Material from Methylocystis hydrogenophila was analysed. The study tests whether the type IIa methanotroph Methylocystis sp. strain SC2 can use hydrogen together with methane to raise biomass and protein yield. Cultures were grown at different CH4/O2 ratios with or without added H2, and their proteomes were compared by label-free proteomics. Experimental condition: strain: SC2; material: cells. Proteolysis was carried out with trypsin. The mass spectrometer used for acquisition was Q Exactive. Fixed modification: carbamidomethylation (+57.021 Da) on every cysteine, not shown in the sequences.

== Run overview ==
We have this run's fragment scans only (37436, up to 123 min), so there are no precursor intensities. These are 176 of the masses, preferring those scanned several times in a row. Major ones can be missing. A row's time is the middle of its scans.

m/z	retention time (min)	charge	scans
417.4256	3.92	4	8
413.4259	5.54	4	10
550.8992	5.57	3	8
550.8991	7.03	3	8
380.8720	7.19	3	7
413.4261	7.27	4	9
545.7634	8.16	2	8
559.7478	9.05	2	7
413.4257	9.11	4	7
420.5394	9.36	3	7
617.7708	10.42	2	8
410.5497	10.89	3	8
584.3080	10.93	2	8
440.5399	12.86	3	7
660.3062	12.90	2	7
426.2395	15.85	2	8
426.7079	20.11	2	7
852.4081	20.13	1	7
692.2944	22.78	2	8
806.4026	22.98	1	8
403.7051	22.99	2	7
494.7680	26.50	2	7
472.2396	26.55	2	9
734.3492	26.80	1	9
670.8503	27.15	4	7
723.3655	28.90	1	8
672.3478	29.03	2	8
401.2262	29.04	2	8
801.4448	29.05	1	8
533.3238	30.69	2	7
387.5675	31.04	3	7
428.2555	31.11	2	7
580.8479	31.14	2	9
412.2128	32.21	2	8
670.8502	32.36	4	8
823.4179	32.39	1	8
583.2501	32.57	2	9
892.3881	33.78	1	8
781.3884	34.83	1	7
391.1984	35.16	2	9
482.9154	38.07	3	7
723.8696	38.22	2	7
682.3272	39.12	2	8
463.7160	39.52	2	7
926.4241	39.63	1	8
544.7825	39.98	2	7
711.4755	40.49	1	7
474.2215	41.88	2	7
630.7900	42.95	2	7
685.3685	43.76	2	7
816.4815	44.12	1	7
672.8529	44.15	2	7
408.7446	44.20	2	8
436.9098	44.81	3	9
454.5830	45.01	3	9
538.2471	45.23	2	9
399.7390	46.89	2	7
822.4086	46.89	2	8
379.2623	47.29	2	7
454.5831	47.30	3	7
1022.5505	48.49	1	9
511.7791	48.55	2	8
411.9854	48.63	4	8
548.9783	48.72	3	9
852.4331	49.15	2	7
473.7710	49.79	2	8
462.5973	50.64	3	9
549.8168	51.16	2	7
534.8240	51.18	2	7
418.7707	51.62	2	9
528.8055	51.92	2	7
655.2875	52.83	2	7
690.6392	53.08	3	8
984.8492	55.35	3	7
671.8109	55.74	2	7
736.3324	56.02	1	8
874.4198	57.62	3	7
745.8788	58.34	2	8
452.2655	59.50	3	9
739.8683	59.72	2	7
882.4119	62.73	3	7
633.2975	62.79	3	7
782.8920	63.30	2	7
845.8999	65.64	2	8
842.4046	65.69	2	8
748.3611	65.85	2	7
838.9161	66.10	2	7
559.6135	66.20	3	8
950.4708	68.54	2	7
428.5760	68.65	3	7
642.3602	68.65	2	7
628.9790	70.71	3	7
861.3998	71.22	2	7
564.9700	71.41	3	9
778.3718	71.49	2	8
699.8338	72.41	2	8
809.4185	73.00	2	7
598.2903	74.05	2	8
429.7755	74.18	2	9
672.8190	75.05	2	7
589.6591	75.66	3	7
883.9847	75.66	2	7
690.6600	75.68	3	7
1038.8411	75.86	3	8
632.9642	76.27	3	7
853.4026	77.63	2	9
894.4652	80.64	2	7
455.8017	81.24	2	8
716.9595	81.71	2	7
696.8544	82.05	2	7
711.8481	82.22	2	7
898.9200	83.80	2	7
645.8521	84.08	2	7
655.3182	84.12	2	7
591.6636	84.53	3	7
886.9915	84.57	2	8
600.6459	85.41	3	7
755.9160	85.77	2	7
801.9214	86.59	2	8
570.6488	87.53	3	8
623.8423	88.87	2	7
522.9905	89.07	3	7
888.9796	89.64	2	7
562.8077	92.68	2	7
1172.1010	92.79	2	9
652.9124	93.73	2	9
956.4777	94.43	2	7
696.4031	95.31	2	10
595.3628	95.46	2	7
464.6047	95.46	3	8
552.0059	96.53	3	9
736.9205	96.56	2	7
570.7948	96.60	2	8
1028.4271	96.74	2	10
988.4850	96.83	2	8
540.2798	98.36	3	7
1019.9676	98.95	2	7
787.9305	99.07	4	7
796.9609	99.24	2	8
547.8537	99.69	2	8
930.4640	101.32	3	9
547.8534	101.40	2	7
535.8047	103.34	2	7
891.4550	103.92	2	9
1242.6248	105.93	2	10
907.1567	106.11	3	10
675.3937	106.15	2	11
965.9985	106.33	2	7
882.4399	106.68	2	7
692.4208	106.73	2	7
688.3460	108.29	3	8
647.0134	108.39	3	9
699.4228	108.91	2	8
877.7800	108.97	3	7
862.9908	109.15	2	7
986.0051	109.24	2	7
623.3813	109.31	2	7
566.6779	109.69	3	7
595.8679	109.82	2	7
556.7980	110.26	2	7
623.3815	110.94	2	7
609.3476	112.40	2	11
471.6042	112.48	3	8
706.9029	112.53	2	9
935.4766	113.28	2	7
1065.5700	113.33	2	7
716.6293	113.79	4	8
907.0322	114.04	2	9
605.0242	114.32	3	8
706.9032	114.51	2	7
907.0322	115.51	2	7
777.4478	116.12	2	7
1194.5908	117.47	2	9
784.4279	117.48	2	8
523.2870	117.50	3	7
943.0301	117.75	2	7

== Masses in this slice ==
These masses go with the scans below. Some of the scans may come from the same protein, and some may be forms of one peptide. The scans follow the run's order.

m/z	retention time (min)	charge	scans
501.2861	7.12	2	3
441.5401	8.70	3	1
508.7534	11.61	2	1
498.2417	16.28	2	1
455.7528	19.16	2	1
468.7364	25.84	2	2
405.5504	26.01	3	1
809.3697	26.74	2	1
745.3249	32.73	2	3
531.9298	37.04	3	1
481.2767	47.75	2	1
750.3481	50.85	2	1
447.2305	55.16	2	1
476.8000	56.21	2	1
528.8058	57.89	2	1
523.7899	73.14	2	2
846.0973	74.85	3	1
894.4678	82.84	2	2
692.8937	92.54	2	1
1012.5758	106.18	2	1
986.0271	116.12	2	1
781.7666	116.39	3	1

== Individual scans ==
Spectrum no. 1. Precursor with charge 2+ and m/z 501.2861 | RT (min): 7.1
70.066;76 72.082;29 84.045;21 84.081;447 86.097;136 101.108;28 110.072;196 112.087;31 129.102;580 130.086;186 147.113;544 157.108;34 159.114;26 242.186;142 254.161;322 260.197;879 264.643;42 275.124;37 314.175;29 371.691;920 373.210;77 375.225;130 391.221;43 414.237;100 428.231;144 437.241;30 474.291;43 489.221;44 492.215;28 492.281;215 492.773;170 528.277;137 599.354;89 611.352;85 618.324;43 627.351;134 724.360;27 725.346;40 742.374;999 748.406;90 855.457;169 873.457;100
Peak annotations: b6 (742.374); b6^2 (371.691); y2 (260.197); y1-H2O (129.102); y1 (147.113); imm(K-NH3) (84.081); b2 (254.161); prec-H2O^2 (492.281); imm(H) (110.072); y1-NH3 (130.086); prec-NH3^2 (492.773); b7 (855.457); b7^2 (428.231); y2-H2O (242.186); b4 (528.277); imm(L/I) (86.097); b5 (627.351); y3 (375.225); y6 (748.406); a5 (599.354); y5 (611.352); b3-H2O (373.210); imm(P) (70.066); int HHVD (489.221); b3 (391.221); y4 (474.291); b4^2 (264.643); b6-NH3 (725.346); int HH (275.124); imm(R-NH3) (112.087); imm(V) (72.082); b5^2 (314.175); imm(K) (101.108); b6-H2O (724.360)
Ranked matches:
1. RPHHVDLK (confidence 99%)

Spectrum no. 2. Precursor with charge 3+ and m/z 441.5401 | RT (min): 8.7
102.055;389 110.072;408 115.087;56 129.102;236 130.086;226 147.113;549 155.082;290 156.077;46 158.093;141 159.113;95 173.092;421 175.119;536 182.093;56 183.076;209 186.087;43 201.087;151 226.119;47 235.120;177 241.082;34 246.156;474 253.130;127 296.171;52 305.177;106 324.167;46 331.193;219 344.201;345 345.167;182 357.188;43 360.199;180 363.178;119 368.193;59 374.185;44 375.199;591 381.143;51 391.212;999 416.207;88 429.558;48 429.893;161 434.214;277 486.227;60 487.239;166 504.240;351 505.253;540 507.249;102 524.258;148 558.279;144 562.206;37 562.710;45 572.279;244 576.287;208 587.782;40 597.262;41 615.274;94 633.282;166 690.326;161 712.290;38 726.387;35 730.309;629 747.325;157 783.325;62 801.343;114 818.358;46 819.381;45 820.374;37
Peak annotations: -
Ranked matches: no confident match

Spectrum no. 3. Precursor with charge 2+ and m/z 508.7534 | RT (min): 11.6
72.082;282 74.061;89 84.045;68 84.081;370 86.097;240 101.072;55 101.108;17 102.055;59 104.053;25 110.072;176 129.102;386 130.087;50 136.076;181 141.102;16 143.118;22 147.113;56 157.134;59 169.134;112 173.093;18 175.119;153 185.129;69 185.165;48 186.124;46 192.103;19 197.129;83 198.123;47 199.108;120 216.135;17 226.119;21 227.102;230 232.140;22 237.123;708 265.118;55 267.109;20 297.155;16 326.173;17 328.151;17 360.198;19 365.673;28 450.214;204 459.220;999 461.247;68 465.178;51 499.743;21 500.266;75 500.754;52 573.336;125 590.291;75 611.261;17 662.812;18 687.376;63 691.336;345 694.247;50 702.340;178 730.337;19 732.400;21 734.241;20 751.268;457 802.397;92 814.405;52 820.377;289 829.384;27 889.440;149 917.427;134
Peak annotations: y8^2 (459.220); y6 (691.336); y7 (820.377); imm(V) (72.082); y8-H2O^2 (450.214); y1 (175.119); y8 (917.427); a2 (169.134); imm(T) (74.061); b2 (197.129); y5 (590.291); imm(E-H2O) (84.045); y4 (461.247); imm(E) (102.055); imm(Q) (101.072); y2 (232.140); prec-H2O^2 (499.743); y3 (360.198); b3 (326.173); int PET (328.151)
Ranked matches:
1. VPETETQGR (confidence 99%)

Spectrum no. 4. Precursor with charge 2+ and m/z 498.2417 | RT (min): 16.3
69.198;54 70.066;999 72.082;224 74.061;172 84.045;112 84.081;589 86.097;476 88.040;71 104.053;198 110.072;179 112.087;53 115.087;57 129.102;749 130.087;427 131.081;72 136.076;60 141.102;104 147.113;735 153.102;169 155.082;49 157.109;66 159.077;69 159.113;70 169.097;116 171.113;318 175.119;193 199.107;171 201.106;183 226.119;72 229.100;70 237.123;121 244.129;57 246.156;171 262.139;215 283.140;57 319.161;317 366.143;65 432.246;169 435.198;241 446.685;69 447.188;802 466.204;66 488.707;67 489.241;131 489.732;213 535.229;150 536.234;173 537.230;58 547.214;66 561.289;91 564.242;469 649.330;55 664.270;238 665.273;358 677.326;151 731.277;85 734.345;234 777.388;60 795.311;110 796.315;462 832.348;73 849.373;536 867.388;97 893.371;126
Peak annotations: y1-H2O (129.102); y1 (147.113); imm(K-NH3) (84.081); b7 (849.373); imm(L/I) (86.097); b4 (564.242); y1-NH3 (130.087); y3 (319.161); b3 (435.198); b6 (734.345); y2 (262.139); prec-NH3^2 (489.732); y4 (432.246); b5 (677.326); prec-H2O^2 (489.241); imm(E-H2O) (84.045); y5 (561.289); b7-NH3 (832.348); imm(D) (88.040); b4-NH3 (547.214); imm(Y) (136.076); y2-H2O (244.129); a5 (649.330); imm(R-NH3) (112.087)
Ranked matches:
1. RYDEIGDK (confidence 99%)

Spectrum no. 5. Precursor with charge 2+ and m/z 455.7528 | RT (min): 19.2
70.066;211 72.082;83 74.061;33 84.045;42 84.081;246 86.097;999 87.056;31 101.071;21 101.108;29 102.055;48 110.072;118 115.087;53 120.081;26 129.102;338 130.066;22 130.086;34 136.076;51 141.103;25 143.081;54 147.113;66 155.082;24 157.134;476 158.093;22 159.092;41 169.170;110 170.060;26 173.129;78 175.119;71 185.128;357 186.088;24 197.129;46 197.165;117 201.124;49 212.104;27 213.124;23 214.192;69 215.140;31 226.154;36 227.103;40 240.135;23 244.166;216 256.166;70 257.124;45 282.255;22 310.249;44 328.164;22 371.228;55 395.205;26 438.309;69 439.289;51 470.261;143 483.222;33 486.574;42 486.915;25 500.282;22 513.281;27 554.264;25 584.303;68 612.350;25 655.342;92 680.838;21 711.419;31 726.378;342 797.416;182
Peak annotations: imm(L/I) (86.097); a2 (157.134); b2 (185.128); y7 (726.378); y1-H2O (129.102); imm(K-NH3) (84.081); y2 (244.166); imm(P) (70.066); y8 (797.416); y4 (470.261); y6 (655.342); b3 (256.166); y5 (584.303); y1 (147.113); int AA (143.081); int AA-CO (115.087); imm(E) (102.055); int AAN (257.124); imm(E-H2O) (84.045); int PE (227.103); y2-H2O (226.154); y1-NH3 (130.086); imm(N) (87.056); imm(K) (101.108); int NP (212.104); int AN (186.088); int AAAN (328.164); int AN-CO (158.093)
Ranked matches:
1. LAAANPEPK (confidence 99%)

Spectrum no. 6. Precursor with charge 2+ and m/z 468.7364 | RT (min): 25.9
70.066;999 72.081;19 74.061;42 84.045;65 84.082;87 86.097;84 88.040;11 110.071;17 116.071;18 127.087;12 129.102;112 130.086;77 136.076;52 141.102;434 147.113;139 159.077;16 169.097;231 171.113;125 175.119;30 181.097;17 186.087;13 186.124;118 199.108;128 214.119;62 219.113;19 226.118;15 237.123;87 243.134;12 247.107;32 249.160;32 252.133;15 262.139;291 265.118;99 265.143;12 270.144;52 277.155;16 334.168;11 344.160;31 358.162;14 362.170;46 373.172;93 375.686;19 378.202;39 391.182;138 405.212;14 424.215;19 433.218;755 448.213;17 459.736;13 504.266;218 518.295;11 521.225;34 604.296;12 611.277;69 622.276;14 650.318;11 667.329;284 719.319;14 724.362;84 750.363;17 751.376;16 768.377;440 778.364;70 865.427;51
Peak annotations: imm(P) (70.066); y7^2 (433.218); y6 (768.377); a2 (141.102); y2 (262.139); y5 (667.329); b2 (169.097); y4 (504.266); y1 (147.113); y3 (391.182); int PT (199.108); int PT-CO (171.113); y1-H2O (129.102); int TY (265.118); y3-H2O (373.172); imm(K-NH3) (84.082); int TY-CO (237.123); imm(L/I) (86.097); y1-NH3 (130.086); imm(E-H2O) (84.045); b3 (270.144); imm(Y) (136.076); y7 (865.427); int PTY (362.170); imm(T) (74.061); int TYI (378.202); int YIED (521.225); int TY-H2O (247.107); int YI-CO (249.160); int PTY-H2O (344.160); y7-H2O^2 (424.215); y6-H2O^2 (375.686); y6-H2O (750.363); int PT-H2O (181.097); int YI (277.155); b3-H2O (252.133); int PTYIED (719.319); int IED (358.162); prec-H2O^2 (459.736); int IE (243.134); int PTYIE (604.296); y5^2 (334.168); imm(D) (88.040)
Ranked matches:
1. APTYIEDK (confidence 99%)

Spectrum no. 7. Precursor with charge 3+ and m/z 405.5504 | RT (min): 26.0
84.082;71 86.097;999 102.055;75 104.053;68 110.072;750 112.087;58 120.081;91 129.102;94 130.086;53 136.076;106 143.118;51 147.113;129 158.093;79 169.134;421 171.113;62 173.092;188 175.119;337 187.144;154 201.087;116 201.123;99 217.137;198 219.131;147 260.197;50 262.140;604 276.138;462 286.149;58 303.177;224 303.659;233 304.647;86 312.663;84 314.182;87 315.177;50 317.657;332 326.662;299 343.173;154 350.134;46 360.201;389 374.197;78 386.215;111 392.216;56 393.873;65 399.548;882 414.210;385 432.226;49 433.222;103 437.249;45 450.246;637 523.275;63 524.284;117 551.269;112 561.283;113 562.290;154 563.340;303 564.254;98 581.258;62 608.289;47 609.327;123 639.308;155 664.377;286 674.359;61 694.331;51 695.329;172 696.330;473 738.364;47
Peak annotations: imm(L/I) (86.097); prec-H2O^3 (399.548); imm(H) (110.072); y4 (450.246); b5^2 (276.138); b4 (414.210); y1 (175.119); b6-H2O^2 (317.657); b6^2 (326.662); y6 (664.377); y3 (303.177); int EA-CO (173.092); b3 (343.173); int EA (201.087); b5 (551.269); a4 (386.215); y4-NH3 (433.222); imm(F) (120.081); y1-NH3 (158.093); b7-H2O^2 (374.197); imm(E) (102.055); a5 (523.275); imm(R-NH3) (112.087); y3-NH3 (286.149); y7-H2O^2 (392.216); a3 (315.177)
Ranked matches:
1. RGEAHTLFGAR (confidence 99%)

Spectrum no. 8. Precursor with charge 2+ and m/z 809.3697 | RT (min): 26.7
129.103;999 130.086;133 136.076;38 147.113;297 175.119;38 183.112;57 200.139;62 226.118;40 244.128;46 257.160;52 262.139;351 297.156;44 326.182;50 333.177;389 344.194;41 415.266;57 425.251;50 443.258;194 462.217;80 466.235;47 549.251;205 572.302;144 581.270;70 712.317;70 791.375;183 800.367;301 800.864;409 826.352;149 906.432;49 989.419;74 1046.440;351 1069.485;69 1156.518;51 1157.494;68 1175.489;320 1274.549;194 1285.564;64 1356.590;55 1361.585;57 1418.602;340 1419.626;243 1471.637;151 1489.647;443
Peak annotations: y1-H2O (129.103); y14 (1489.647); prec-NH3^2 (800.864); y3 (333.177); y9 (1046.440); y2 (262.139); y13 (1418.602); y10 (1175.489); prec-H2O^2 (800.367); y1 (147.113); y5 (549.251); b5 (443.258); y11 (1274.549); b14 (1471.637); y7 (826.352); b6 (572.302); y1-NH3 (130.086); y4 (462.217); y8 (989.419); y6 (712.317); b10 (1069.485); b12 (1285.564); b2 (200.139); a5 (415.266); b2-NH3 (183.112); y12 (1361.585); b13 (1356.590); b3 (257.160); b11 (1156.518); b4-H2O (326.182); b5-H2O (425.251); b9 (906.432); y2-H2O (244.128); b4 (344.194); imm(Y) (136.076)
Ranked matches:
1. KAGSVEGYNYSEADK (confidence 99%)

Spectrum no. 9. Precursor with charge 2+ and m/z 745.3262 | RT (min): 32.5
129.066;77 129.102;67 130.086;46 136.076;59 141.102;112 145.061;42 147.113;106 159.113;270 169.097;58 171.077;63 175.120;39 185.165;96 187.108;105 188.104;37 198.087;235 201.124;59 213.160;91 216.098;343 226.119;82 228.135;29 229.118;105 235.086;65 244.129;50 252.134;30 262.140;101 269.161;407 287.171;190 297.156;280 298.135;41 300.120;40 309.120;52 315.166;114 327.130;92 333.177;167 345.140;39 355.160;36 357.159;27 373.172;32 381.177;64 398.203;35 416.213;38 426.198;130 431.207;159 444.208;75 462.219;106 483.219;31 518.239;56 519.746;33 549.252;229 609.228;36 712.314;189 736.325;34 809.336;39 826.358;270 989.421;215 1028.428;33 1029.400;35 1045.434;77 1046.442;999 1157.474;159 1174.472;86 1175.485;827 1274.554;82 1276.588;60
Compared with scan 8, the neutral mass is about 128.09 Da lighter. The peaks in common include that scan's y4, y5, y6, y7, y8, y9, y10 and y11. Shifted by that mass: scan 8's b5 to 315.166 (b4 here), b6 to 444.208 (b5 here), b11 to 1028.428 (b10 here), b12 to 1157.474 (b11 here).
Peak annotations: y9 (1046.442); y10 (1175.485); b3 (216.098); b4-H2O (297.156); y7 (826.358); int SV-CO (159.113); b3-H2O (198.087); y5 (549.252); y8 (989.421); a4 (287.171); y6 (712.314); y3 (333.177); b11 (1157.474); b5-H2O (426.198); b4 (315.166); y1 (147.113); y4 (462.219); int SV (187.108); int VE (229.118); y2 (262.140); y11 (1274.554); b2 (129.066); b5 (444.208); y1-H2O (129.102); imm(Y) (136.076); int VE-CO (201.124); int SV-H2O (169.097); y2-H2O (244.129); y1-NH3 (130.086); int GS (145.061); y7-NH3 (809.336); a5 (416.213); a3 (188.104); prec-H2O^2 (736.325); b10 (1028.428); int GSVE (373.172); b6-H2O (483.219)
Ranked matches:
1. AGSVEGYNYSEADK (confidence 99%)

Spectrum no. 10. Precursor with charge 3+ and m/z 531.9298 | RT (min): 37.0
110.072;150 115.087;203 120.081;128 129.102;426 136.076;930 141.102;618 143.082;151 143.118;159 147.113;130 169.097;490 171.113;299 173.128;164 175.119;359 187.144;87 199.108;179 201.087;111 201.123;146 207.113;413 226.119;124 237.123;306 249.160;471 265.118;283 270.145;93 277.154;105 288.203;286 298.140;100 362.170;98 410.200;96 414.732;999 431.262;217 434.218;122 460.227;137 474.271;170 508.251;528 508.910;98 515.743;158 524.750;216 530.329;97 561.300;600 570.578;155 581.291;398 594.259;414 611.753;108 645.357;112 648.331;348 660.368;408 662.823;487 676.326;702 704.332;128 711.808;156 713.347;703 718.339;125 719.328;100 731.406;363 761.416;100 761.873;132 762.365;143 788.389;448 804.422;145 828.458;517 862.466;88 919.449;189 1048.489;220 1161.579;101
Relative to scan 6, the neutral mass is about 657.31 Da heavier. The peaks in common include that scan's b2 and b3. Shifted by that mass, divided by the ion's charge: that scan's y1 to 804.422 (y7 here), y2 to 919.449 (y8 here), y3 to 1048.489 (y9 here), y4 to 1161.579 (y10 here), y5^2 to 662.823 (y11^2 here).
Peak annotations: imm(Y) (136.076); y12^2 (713.347); y6 (676.326); a2 (141.102); y5 (561.300); y13^3 (508.251); b2 (169.097); y11^2 (662.823); int YI-CO (249.160); y10^2 (581.291); y1 (175.119); int TY-CO (237.123); int PT-CO (171.113); y2 (288.203); int TY (265.118); y9 (1048.489); y9^2 (524.750); y8 (919.449); int PT (199.108); y4 (474.271); y9-H2O^2 (515.743); y7 (804.422); y8^2 (460.227); y13^2 (761.873); int YI (277.154); y10 (1161.579); int PTYIED (719.328); int PTY (362.170); b3 (270.145)
Ranked matches:
1. APTYIEDKDSGELR (confidence 99%)

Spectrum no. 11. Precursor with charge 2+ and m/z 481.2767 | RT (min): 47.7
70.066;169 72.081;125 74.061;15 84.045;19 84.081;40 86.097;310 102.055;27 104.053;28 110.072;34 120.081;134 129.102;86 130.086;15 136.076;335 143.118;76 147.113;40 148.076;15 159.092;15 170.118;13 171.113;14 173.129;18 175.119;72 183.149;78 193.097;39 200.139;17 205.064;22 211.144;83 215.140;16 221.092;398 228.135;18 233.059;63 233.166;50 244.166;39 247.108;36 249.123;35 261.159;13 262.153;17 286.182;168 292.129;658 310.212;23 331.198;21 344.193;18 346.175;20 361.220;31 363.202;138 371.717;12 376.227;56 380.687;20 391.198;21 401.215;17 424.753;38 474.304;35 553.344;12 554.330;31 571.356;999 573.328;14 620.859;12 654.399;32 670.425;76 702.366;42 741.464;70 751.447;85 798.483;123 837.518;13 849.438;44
Peak annotations: y5 (571.356); b3 (292.129); b2 (221.092); imm(Y) (136.076); imm(L/I) (86.097); imm(P) (70.066); y5^2 (286.182); a4 (363.202); imm(V) (72.081); y8 (798.483); int PI (211.144); int PI-CO (183.149); int AV-CO (143.118); y6 (670.425); y1 (175.119); y7 (741.464); a2 (193.097); y4 (474.304); y5-NH3 (554.330); y3 (361.220); int VPI (310.212); b4 (391.198); int GAV (228.135); y3-NH3 (344.193); y2 (262.153); int AV (171.113); y5-H2O (553.344)
Ranked matches:
1. YGAVPIVSR (confidence 99%)

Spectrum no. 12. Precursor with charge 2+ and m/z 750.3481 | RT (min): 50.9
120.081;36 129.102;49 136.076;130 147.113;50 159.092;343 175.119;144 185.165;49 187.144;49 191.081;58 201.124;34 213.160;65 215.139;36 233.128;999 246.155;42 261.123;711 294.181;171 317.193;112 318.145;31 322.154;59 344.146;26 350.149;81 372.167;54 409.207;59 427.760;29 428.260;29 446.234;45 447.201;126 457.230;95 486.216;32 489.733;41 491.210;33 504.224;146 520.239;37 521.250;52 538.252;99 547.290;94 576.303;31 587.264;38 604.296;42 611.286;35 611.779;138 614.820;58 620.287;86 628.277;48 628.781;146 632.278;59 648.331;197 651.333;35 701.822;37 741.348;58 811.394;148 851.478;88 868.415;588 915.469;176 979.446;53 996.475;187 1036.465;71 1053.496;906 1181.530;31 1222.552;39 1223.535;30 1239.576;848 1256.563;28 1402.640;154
Peak annotations: a2 (233.128); y10 (1053.496); y11 (1239.576); b2 (261.123); y8 (868.415); imm(W) (159.092); y6 (648.331); y9 (996.475); y12 (1402.640); y7 (811.394); b4 (504.224); y1 (175.119); y11-NH3^2 (611.779); imm(Y) (136.076); b3 (447.201); y3 (317.193); y11^2 (620.287); int YW (350.149); int YW-CO (322.154); b5 (632.278); prec-H2O^2 (741.348); int WGQ (372.167); y9-NH3 (979.446); y4 (446.234); y2 (246.155); y9-H2O^2 (489.733); y11-NH3 (1222.552); y12^2 (701.822); y11-H2O^2 (611.286); b4-H2O (486.216)
Ranked matches:
1. PYWGQGYTTEAAR (confidence 99%)

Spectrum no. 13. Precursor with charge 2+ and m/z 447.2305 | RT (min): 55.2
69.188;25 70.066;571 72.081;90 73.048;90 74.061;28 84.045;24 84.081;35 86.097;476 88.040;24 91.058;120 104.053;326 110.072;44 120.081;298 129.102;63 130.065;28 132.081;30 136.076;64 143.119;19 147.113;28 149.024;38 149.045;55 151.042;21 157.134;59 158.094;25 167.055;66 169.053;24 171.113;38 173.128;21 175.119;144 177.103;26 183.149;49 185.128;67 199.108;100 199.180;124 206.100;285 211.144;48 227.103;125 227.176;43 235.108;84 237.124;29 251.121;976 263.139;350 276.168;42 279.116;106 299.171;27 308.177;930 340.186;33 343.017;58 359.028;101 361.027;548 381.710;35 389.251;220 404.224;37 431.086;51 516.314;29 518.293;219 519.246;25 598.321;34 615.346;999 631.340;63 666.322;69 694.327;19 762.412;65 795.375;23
Peak annotations: y5 (615.346); a2 (251.121); y5^2 (308.177); imm(P) (70.066); imm(L/I) (86.097); imm(M) (104.053); imm(F) (120.081); y3 (389.251); y4 (518.293); y1 (175.119); int PE (227.103); b2 (279.116); int PE-CO (199.108); y6 (762.412); y2 (276.168); y6^2 (381.710); y5-NH3 (598.321); int PEI (340.186); imm(T) (74.061); y5-H2O^2 (299.171); y1-NH3 (158.094); imm(E-H2O) (84.045)
Ranked matches:
1. MFPEITR (confidence 99%)

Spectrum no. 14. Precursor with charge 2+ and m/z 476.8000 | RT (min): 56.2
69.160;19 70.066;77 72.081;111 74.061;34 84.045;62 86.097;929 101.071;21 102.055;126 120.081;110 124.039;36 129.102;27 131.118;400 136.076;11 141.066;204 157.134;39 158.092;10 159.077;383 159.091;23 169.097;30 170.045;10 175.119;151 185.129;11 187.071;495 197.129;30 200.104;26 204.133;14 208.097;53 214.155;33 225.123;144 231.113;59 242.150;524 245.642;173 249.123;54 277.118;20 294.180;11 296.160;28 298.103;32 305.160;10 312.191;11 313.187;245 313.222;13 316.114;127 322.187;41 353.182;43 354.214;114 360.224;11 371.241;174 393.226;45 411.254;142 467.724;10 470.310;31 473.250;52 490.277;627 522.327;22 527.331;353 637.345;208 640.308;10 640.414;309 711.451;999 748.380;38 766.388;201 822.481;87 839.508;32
Peak annotations: y7 (711.451); imm(L/I) (86.097); b2 (242.150); y5 (527.331); y6 (640.414); b3 (313.187); y3 (371.241); y1 (175.119); b2-NH3 (225.123); y3-NH3 (354.214); imm(V) (72.081); y8-NH3 (822.481); imm(P) (70.066); imm(Q-NH3) (84.045); int AL-CO (157.134); a2 (214.155); y8 (839.508); y4 (470.310); int VP (197.129); b3-NH3 (296.160); int QA (200.104); imm(Q) (101.071); int AL (185.129); y1-NH3 (158.092)
Ranked matches:
1. LQALGVPVR (confidence 99%)

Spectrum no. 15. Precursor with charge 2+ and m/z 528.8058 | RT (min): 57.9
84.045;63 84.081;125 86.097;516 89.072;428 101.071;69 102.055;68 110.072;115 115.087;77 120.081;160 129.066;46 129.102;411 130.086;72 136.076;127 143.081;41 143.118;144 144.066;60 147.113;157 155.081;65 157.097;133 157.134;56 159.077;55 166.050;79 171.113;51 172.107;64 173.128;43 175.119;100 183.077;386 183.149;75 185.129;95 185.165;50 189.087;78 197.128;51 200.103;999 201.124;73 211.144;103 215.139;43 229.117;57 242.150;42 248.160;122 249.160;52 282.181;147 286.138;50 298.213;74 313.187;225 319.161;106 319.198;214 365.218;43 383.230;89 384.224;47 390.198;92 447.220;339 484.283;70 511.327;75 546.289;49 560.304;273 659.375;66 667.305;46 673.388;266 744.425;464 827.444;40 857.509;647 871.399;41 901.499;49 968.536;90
Peak annotations: b2 (200.103); y9 (857.509); imm(L/I) (86.097); y8 (744.425); y1-H2O (129.102); b2-NH3 (183.077); y5 (447.220); y6 (560.304); y7 (673.388); b3 (313.187); y1 (147.113); int LG-CO (143.118); imm(K-NH3) (84.081); y3 (319.161); int LA (185.129); y4 (390.198); y10-NH3 (968.536); int LAL (298.213); y1-NH3 (130.086); y10-H2O^2 (484.283); imm(Q) (101.071); a2 (172.107); imm(Q-NH3) (84.045); int LA-CO (157.134); int LG (171.113); b4 (384.224); int GA (129.066); int QL (242.150)
Ranked matches:
1. AQLALLGAGDK (confidence 99%)

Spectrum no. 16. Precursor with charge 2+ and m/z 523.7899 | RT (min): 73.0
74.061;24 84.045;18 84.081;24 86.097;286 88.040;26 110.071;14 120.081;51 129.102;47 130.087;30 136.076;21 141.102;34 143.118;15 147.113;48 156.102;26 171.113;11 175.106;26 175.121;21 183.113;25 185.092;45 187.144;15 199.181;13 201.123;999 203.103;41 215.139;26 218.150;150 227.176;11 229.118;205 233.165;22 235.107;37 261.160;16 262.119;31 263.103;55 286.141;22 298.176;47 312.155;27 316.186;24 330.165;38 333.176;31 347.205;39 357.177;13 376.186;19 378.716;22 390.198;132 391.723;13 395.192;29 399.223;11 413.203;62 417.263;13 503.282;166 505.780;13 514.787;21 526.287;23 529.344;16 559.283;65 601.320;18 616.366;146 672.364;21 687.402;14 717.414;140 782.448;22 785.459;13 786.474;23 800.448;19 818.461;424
Peak annotations: a2 (201.123); y8 (818.461); imm(L/I) (86.097); b2 (229.118); y5 (503.282); y2 (218.150); y6 (616.366); y7 (717.414); y4 (390.198); b4-H2O (413.203); y1 (147.113); y1-H2O (129.102); int ITT-H2O (298.176); int TT-H2O (185.092); int TT (203.103); b3 (330.165); y3 (333.176); y1-NH3 (130.087); b3-H2O (312.155); int IT (215.139); int TT-CO (175.106); a1 (88.040); imm(T) (74.061); int ITT (316.186); imm(K-NH3) (84.081); b5-H2O (526.287); int LGD (286.141); prec-H2O^2 (514.787); y8-H2O (800.448); int IT-CO (187.144); int LG-CO (143.118); int LGDA (357.177); int LL-CO (199.181); int LLGD (399.223); int LL (227.176); int LG (171.113)
Ranked matches:
1. DITTLLGDAK (confidence 99%)

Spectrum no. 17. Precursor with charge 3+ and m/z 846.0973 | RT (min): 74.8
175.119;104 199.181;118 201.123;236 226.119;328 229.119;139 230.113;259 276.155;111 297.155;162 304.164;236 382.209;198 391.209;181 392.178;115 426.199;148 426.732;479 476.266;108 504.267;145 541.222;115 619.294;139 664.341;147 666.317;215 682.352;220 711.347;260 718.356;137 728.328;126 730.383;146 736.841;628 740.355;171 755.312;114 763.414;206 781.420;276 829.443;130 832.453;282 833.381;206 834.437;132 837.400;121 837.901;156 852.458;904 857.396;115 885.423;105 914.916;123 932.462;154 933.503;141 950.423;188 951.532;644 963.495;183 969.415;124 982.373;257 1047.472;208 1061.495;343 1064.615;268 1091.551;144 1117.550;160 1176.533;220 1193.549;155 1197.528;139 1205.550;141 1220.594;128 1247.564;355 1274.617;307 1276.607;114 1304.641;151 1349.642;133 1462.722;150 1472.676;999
Peak annotations: y13 (1472.676); b9 (852.458); b10 (951.532); y13^2 (736.841); b9^2 (426.732); y11 (1247.564); int PQ (226.119); b8 (781.420); b11 (1064.615); int SAA (230.113); int TV (201.123); y10 (1176.533); b7 (682.352); b8-H2O (763.414); y7 (833.381); b8-H2O^2 (382.209); b8^2 (391.209); int PQA (297.155); y8 (932.462); int PQAE (426.199); b7-H2O (664.341); y4 (504.267); int DI (229.119); y5 (619.294); y6 (718.356); y13-NH3^2 (728.328); int PQAED (541.222); y2 (276.155); b10^2 (476.266)
Ranked matches:
1. IHTSAATVAVLPQAEDVDVDIDEK (confidence 99%)

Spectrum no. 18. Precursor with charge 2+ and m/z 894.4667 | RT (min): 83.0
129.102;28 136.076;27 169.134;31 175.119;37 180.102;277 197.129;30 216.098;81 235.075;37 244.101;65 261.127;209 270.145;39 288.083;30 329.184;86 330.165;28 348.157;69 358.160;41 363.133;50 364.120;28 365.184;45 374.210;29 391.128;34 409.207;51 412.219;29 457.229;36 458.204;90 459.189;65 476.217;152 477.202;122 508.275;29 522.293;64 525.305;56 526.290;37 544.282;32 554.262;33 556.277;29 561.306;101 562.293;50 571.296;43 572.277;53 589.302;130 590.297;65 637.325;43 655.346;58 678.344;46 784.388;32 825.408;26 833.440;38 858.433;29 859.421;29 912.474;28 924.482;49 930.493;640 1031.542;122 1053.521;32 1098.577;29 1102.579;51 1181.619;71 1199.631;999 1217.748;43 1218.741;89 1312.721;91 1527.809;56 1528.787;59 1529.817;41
Peak annotations: -
Ranked matches: no confident match

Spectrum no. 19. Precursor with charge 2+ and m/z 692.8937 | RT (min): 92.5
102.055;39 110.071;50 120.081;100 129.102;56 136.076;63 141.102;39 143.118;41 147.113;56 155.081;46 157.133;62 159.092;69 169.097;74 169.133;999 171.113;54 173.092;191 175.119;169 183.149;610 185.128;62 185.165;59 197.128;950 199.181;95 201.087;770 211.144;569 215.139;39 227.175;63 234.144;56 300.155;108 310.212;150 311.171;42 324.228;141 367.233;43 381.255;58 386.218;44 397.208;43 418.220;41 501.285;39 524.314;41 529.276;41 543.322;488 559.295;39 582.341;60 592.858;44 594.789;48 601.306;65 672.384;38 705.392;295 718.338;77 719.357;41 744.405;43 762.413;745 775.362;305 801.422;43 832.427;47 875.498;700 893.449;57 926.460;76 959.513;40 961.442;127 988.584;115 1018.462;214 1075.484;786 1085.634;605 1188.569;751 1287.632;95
Peak annotations: b2 (201.087); y8 (762.413); y9 (875.498); y11 (1085.634); y11^2 (543.322); y7 (705.392); a2 (173.092); int VPI (310.212); int PII (324.228); y10 (988.584); b3 (300.155); imm(F) (120.081); y1 (147.113); y2 (234.144); y1-H2O (129.102); y12^2 (592.858); y8-H2O (744.405); b4 (397.208); imm(E) (102.055)
Ranked matches:
1. AEVPIIGPGGLFSK (confidence 99%)

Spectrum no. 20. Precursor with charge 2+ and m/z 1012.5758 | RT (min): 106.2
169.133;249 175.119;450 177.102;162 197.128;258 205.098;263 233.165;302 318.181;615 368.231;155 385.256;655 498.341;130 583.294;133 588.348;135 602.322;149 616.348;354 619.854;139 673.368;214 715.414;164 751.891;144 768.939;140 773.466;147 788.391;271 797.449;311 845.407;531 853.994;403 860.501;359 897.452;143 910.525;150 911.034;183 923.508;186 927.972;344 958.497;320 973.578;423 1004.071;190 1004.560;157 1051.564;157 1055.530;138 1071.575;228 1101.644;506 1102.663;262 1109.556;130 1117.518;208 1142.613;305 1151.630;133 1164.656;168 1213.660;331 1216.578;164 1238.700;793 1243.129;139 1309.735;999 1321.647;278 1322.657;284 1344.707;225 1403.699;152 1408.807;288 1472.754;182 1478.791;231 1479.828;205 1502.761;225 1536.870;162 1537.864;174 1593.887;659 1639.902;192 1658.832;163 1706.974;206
Peak annotations: y12 (1309.735); y11 (1238.700); y16 (1593.887); y3 (385.256); b3 (318.181); y10 (1101.644); y1 (175.119); y9 (973.578); y17^2 (853.994); y8 (860.501); b7 (616.348); y16^2 (797.449); y13 (1408.807); b2 (205.098); y17 (1706.974); y14 (1479.828); b17 (1639.902); prec-NH3^2 (1004.071); b10 (923.508); y18^2+i (911.034); y15+i (1537.864); b12 (1164.656); b8 (715.414); a2 (177.102); y15 (1536.870); b11 (1051.564); y3-NH3 (368.231); y18^2 (910.525); y7 (773.466); y15^2 (768.939); y11^2 (619.854); a7 (588.348); y4 (498.341)
Ranked matches:
1. GFILGGAVAHQLSAGFIPIR (confidence 99%)
Apparently also in the isolation window: AVPVGEGAMAALLGADLDQAR (2+, m/z 1013.02): y5 (602.322); y7 (788.391); y8 (845.407); y9 (958.497); y10 (1071.575); y11 (1142.613); y12 (1213.660); y15 (1472.754)

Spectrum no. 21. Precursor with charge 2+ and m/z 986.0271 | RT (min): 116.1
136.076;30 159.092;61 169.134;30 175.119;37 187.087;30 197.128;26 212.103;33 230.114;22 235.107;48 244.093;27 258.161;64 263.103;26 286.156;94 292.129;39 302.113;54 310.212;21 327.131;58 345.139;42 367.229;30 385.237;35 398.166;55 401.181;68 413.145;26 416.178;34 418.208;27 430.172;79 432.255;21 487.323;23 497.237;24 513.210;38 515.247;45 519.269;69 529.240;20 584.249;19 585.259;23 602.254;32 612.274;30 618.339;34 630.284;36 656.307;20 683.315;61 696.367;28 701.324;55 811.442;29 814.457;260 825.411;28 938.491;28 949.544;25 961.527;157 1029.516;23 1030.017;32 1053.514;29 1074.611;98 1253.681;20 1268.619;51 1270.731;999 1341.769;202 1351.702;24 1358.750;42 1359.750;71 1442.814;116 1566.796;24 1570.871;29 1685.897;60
Peak annotations: y11 (1270.731); y7 (814.457); y12 (1341.769); y8 (961.527); y13 (1442.814); y9 (1074.611); b2 (286.156); int WDQ (430.172); y4 (519.269); b3 (401.181); a2 (258.161); b6-H2O (683.315); imm(W) (159.092); y15 (1685.897); int DQT-H2O (327.131); b6 (701.324); int WD (302.113); int DQT (345.139); y1 (175.119); b5 (630.284); int DQTA (416.178); y5 (618.339); int QT-H2O (212.103); b5-H2O (612.274); int PV-CO (169.134); y14 (1570.871); int DQ (244.093); int PV (197.128); int QT (230.114); int PVL (310.212); b4 (529.240)
Ranked matches:
1. VWDQTAPVLFPVVGWTR (confidence 99%)

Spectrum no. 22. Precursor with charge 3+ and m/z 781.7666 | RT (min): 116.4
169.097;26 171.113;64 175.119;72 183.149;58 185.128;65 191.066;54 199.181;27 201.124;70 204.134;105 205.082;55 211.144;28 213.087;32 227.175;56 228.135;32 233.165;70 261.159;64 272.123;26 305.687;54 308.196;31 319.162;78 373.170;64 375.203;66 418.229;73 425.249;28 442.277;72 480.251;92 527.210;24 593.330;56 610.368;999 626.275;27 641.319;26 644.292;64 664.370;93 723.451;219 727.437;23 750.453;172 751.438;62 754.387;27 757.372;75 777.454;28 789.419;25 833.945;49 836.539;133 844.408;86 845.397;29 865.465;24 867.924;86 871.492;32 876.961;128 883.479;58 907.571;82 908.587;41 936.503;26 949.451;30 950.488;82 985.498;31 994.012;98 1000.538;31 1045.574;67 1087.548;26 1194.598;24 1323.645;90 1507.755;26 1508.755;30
Peak annotations: y6 (610.368); y7 (723.451); y15^2 (750.453); y8 (836.539); b14 (1323.645); b9 (844.408); y9 (907.571); b8 (757.372); y4 (442.277); y1 (175.119); int VT (201.124); int LA (185.128); int IG (171.113); b7 (644.292); b4 (373.170); int PI-CO (183.149); int LL (227.175); int PPIGDL (593.330); y6^2 (305.687); int PPI (308.196); b16+i (1508.755); int PI (211.144); y4-NH3 (425.249); int LL-CO (199.181); b7-H2O (626.275); b16 (1507.755); int PA (169.097); b3 (272.123); b6-H2O (527.210)
Ranked matches:
1. GDVTGDVISPPIGDLALLPAPVAR (confidence 99%)

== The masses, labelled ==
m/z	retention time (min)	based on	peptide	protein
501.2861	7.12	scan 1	RPHHVDLK	rpmF
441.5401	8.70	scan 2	unassigned	-
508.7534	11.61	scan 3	VPETETQGR	a variant or close relative of prfA
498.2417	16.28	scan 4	RYDEIGDK	prfA
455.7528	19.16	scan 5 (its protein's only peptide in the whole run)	LAAANPEPK	nth (rests on one peptide)
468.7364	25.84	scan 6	APTYIEDK	rpmF
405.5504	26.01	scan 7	RGEAHTLFGAR	GNAT family N-acetyltransferase (A0ABX6EKG3)
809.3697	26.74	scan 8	KAGSVEGYNYSEADK	Cytochrome c family protein (A0A3G8M5I0)
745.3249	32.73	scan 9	AGSVEGYNYSEADK	Cytochrome c family protein (A0A3G8M5I0)
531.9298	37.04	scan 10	APTYIEDKDSGELR	rpmF
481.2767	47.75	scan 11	YGAVPIVSR	glgA
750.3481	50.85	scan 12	PYWGQGYTTEAAR	GNAT family N-acetyltransferase (A0ABX6EKG3)
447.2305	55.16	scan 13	MFPEITR	GNAT family N-acetyltransferase (A0ABX6EKG3)
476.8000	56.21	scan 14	LQALGVPVR	apt
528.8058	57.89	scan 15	AQLALLGAGDK	glgA
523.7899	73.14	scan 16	DITTLLGDAK	apt
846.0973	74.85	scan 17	IHTSAATVAVLPQAEDVDVDIDEK	prfA
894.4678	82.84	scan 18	unassigned	-
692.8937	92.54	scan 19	AEVPIIGPGGLFSK	Aldose 1-epimerase family protein (A0ABX6ECC2)
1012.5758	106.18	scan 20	GFILGGAVAHQLSAGFIPIR	apt
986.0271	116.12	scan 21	VWDQTAPVLFPVVGWTR	Aldose 1-epimerase family protein (A0ABX6ECC2)
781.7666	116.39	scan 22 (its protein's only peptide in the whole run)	GDVTGDVISPPIGDLALLPAPVAR	Uncharacterized protein (A0ABX6EIU6) (rests on one peptide)

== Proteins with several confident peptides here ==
- Scans 1, 6 and 10: 3 peptides of Large ribosomal subunit protein bL32 (rpmF, A0A3G8M0A1, Methylocystis rosea). These scans cover residues 24-45 of its 62 residues.
- Scans 3, 4 and 17: 3 peptides of Peptide chain release factor 1 (prfA, A0ABX6EL15, Methylocystis rosea) or of its close relatives.
- Scans 7, 12 and 13: 3 peptides of GNAT family N-acetyltransferase (F7D13_13070, A0ABX6EKG3, Methylocystis rosea). These scans cover residues 1-7, 110-122 and 183-193 of its 200 residues.
- Scans 8 and 9: 2 peptides of Cytochrome c family protein (EHO51_06525, A0A3G8M5I0, Methylocystis rosea). These scans cover residues 63-77 of its 132 residues.
- Scans 11 and 15: 2 peptides of Glycogen synthase (glgA, A0A3G8MA22, Methylocystis rosea). These scans cover residues 325-335 and 392-400 of its 485 residues.
- Scans 14, 16 and 20: 3 peptides of Adenine phosphoribosyltransferase (apt, A0A3G8M7W8, Methylocystis rosea). These scans cover residues 22-31, 59-78 and 159-167 of its 175 residues.
- Scans 19 and 21: 2 peptides of Aldose 1-epimerase family protein (F7D13_00435, A0ABX6ECC2, Methylocystis rosea). These scans cover residues 42-58 and 168-181 of its 294 residues.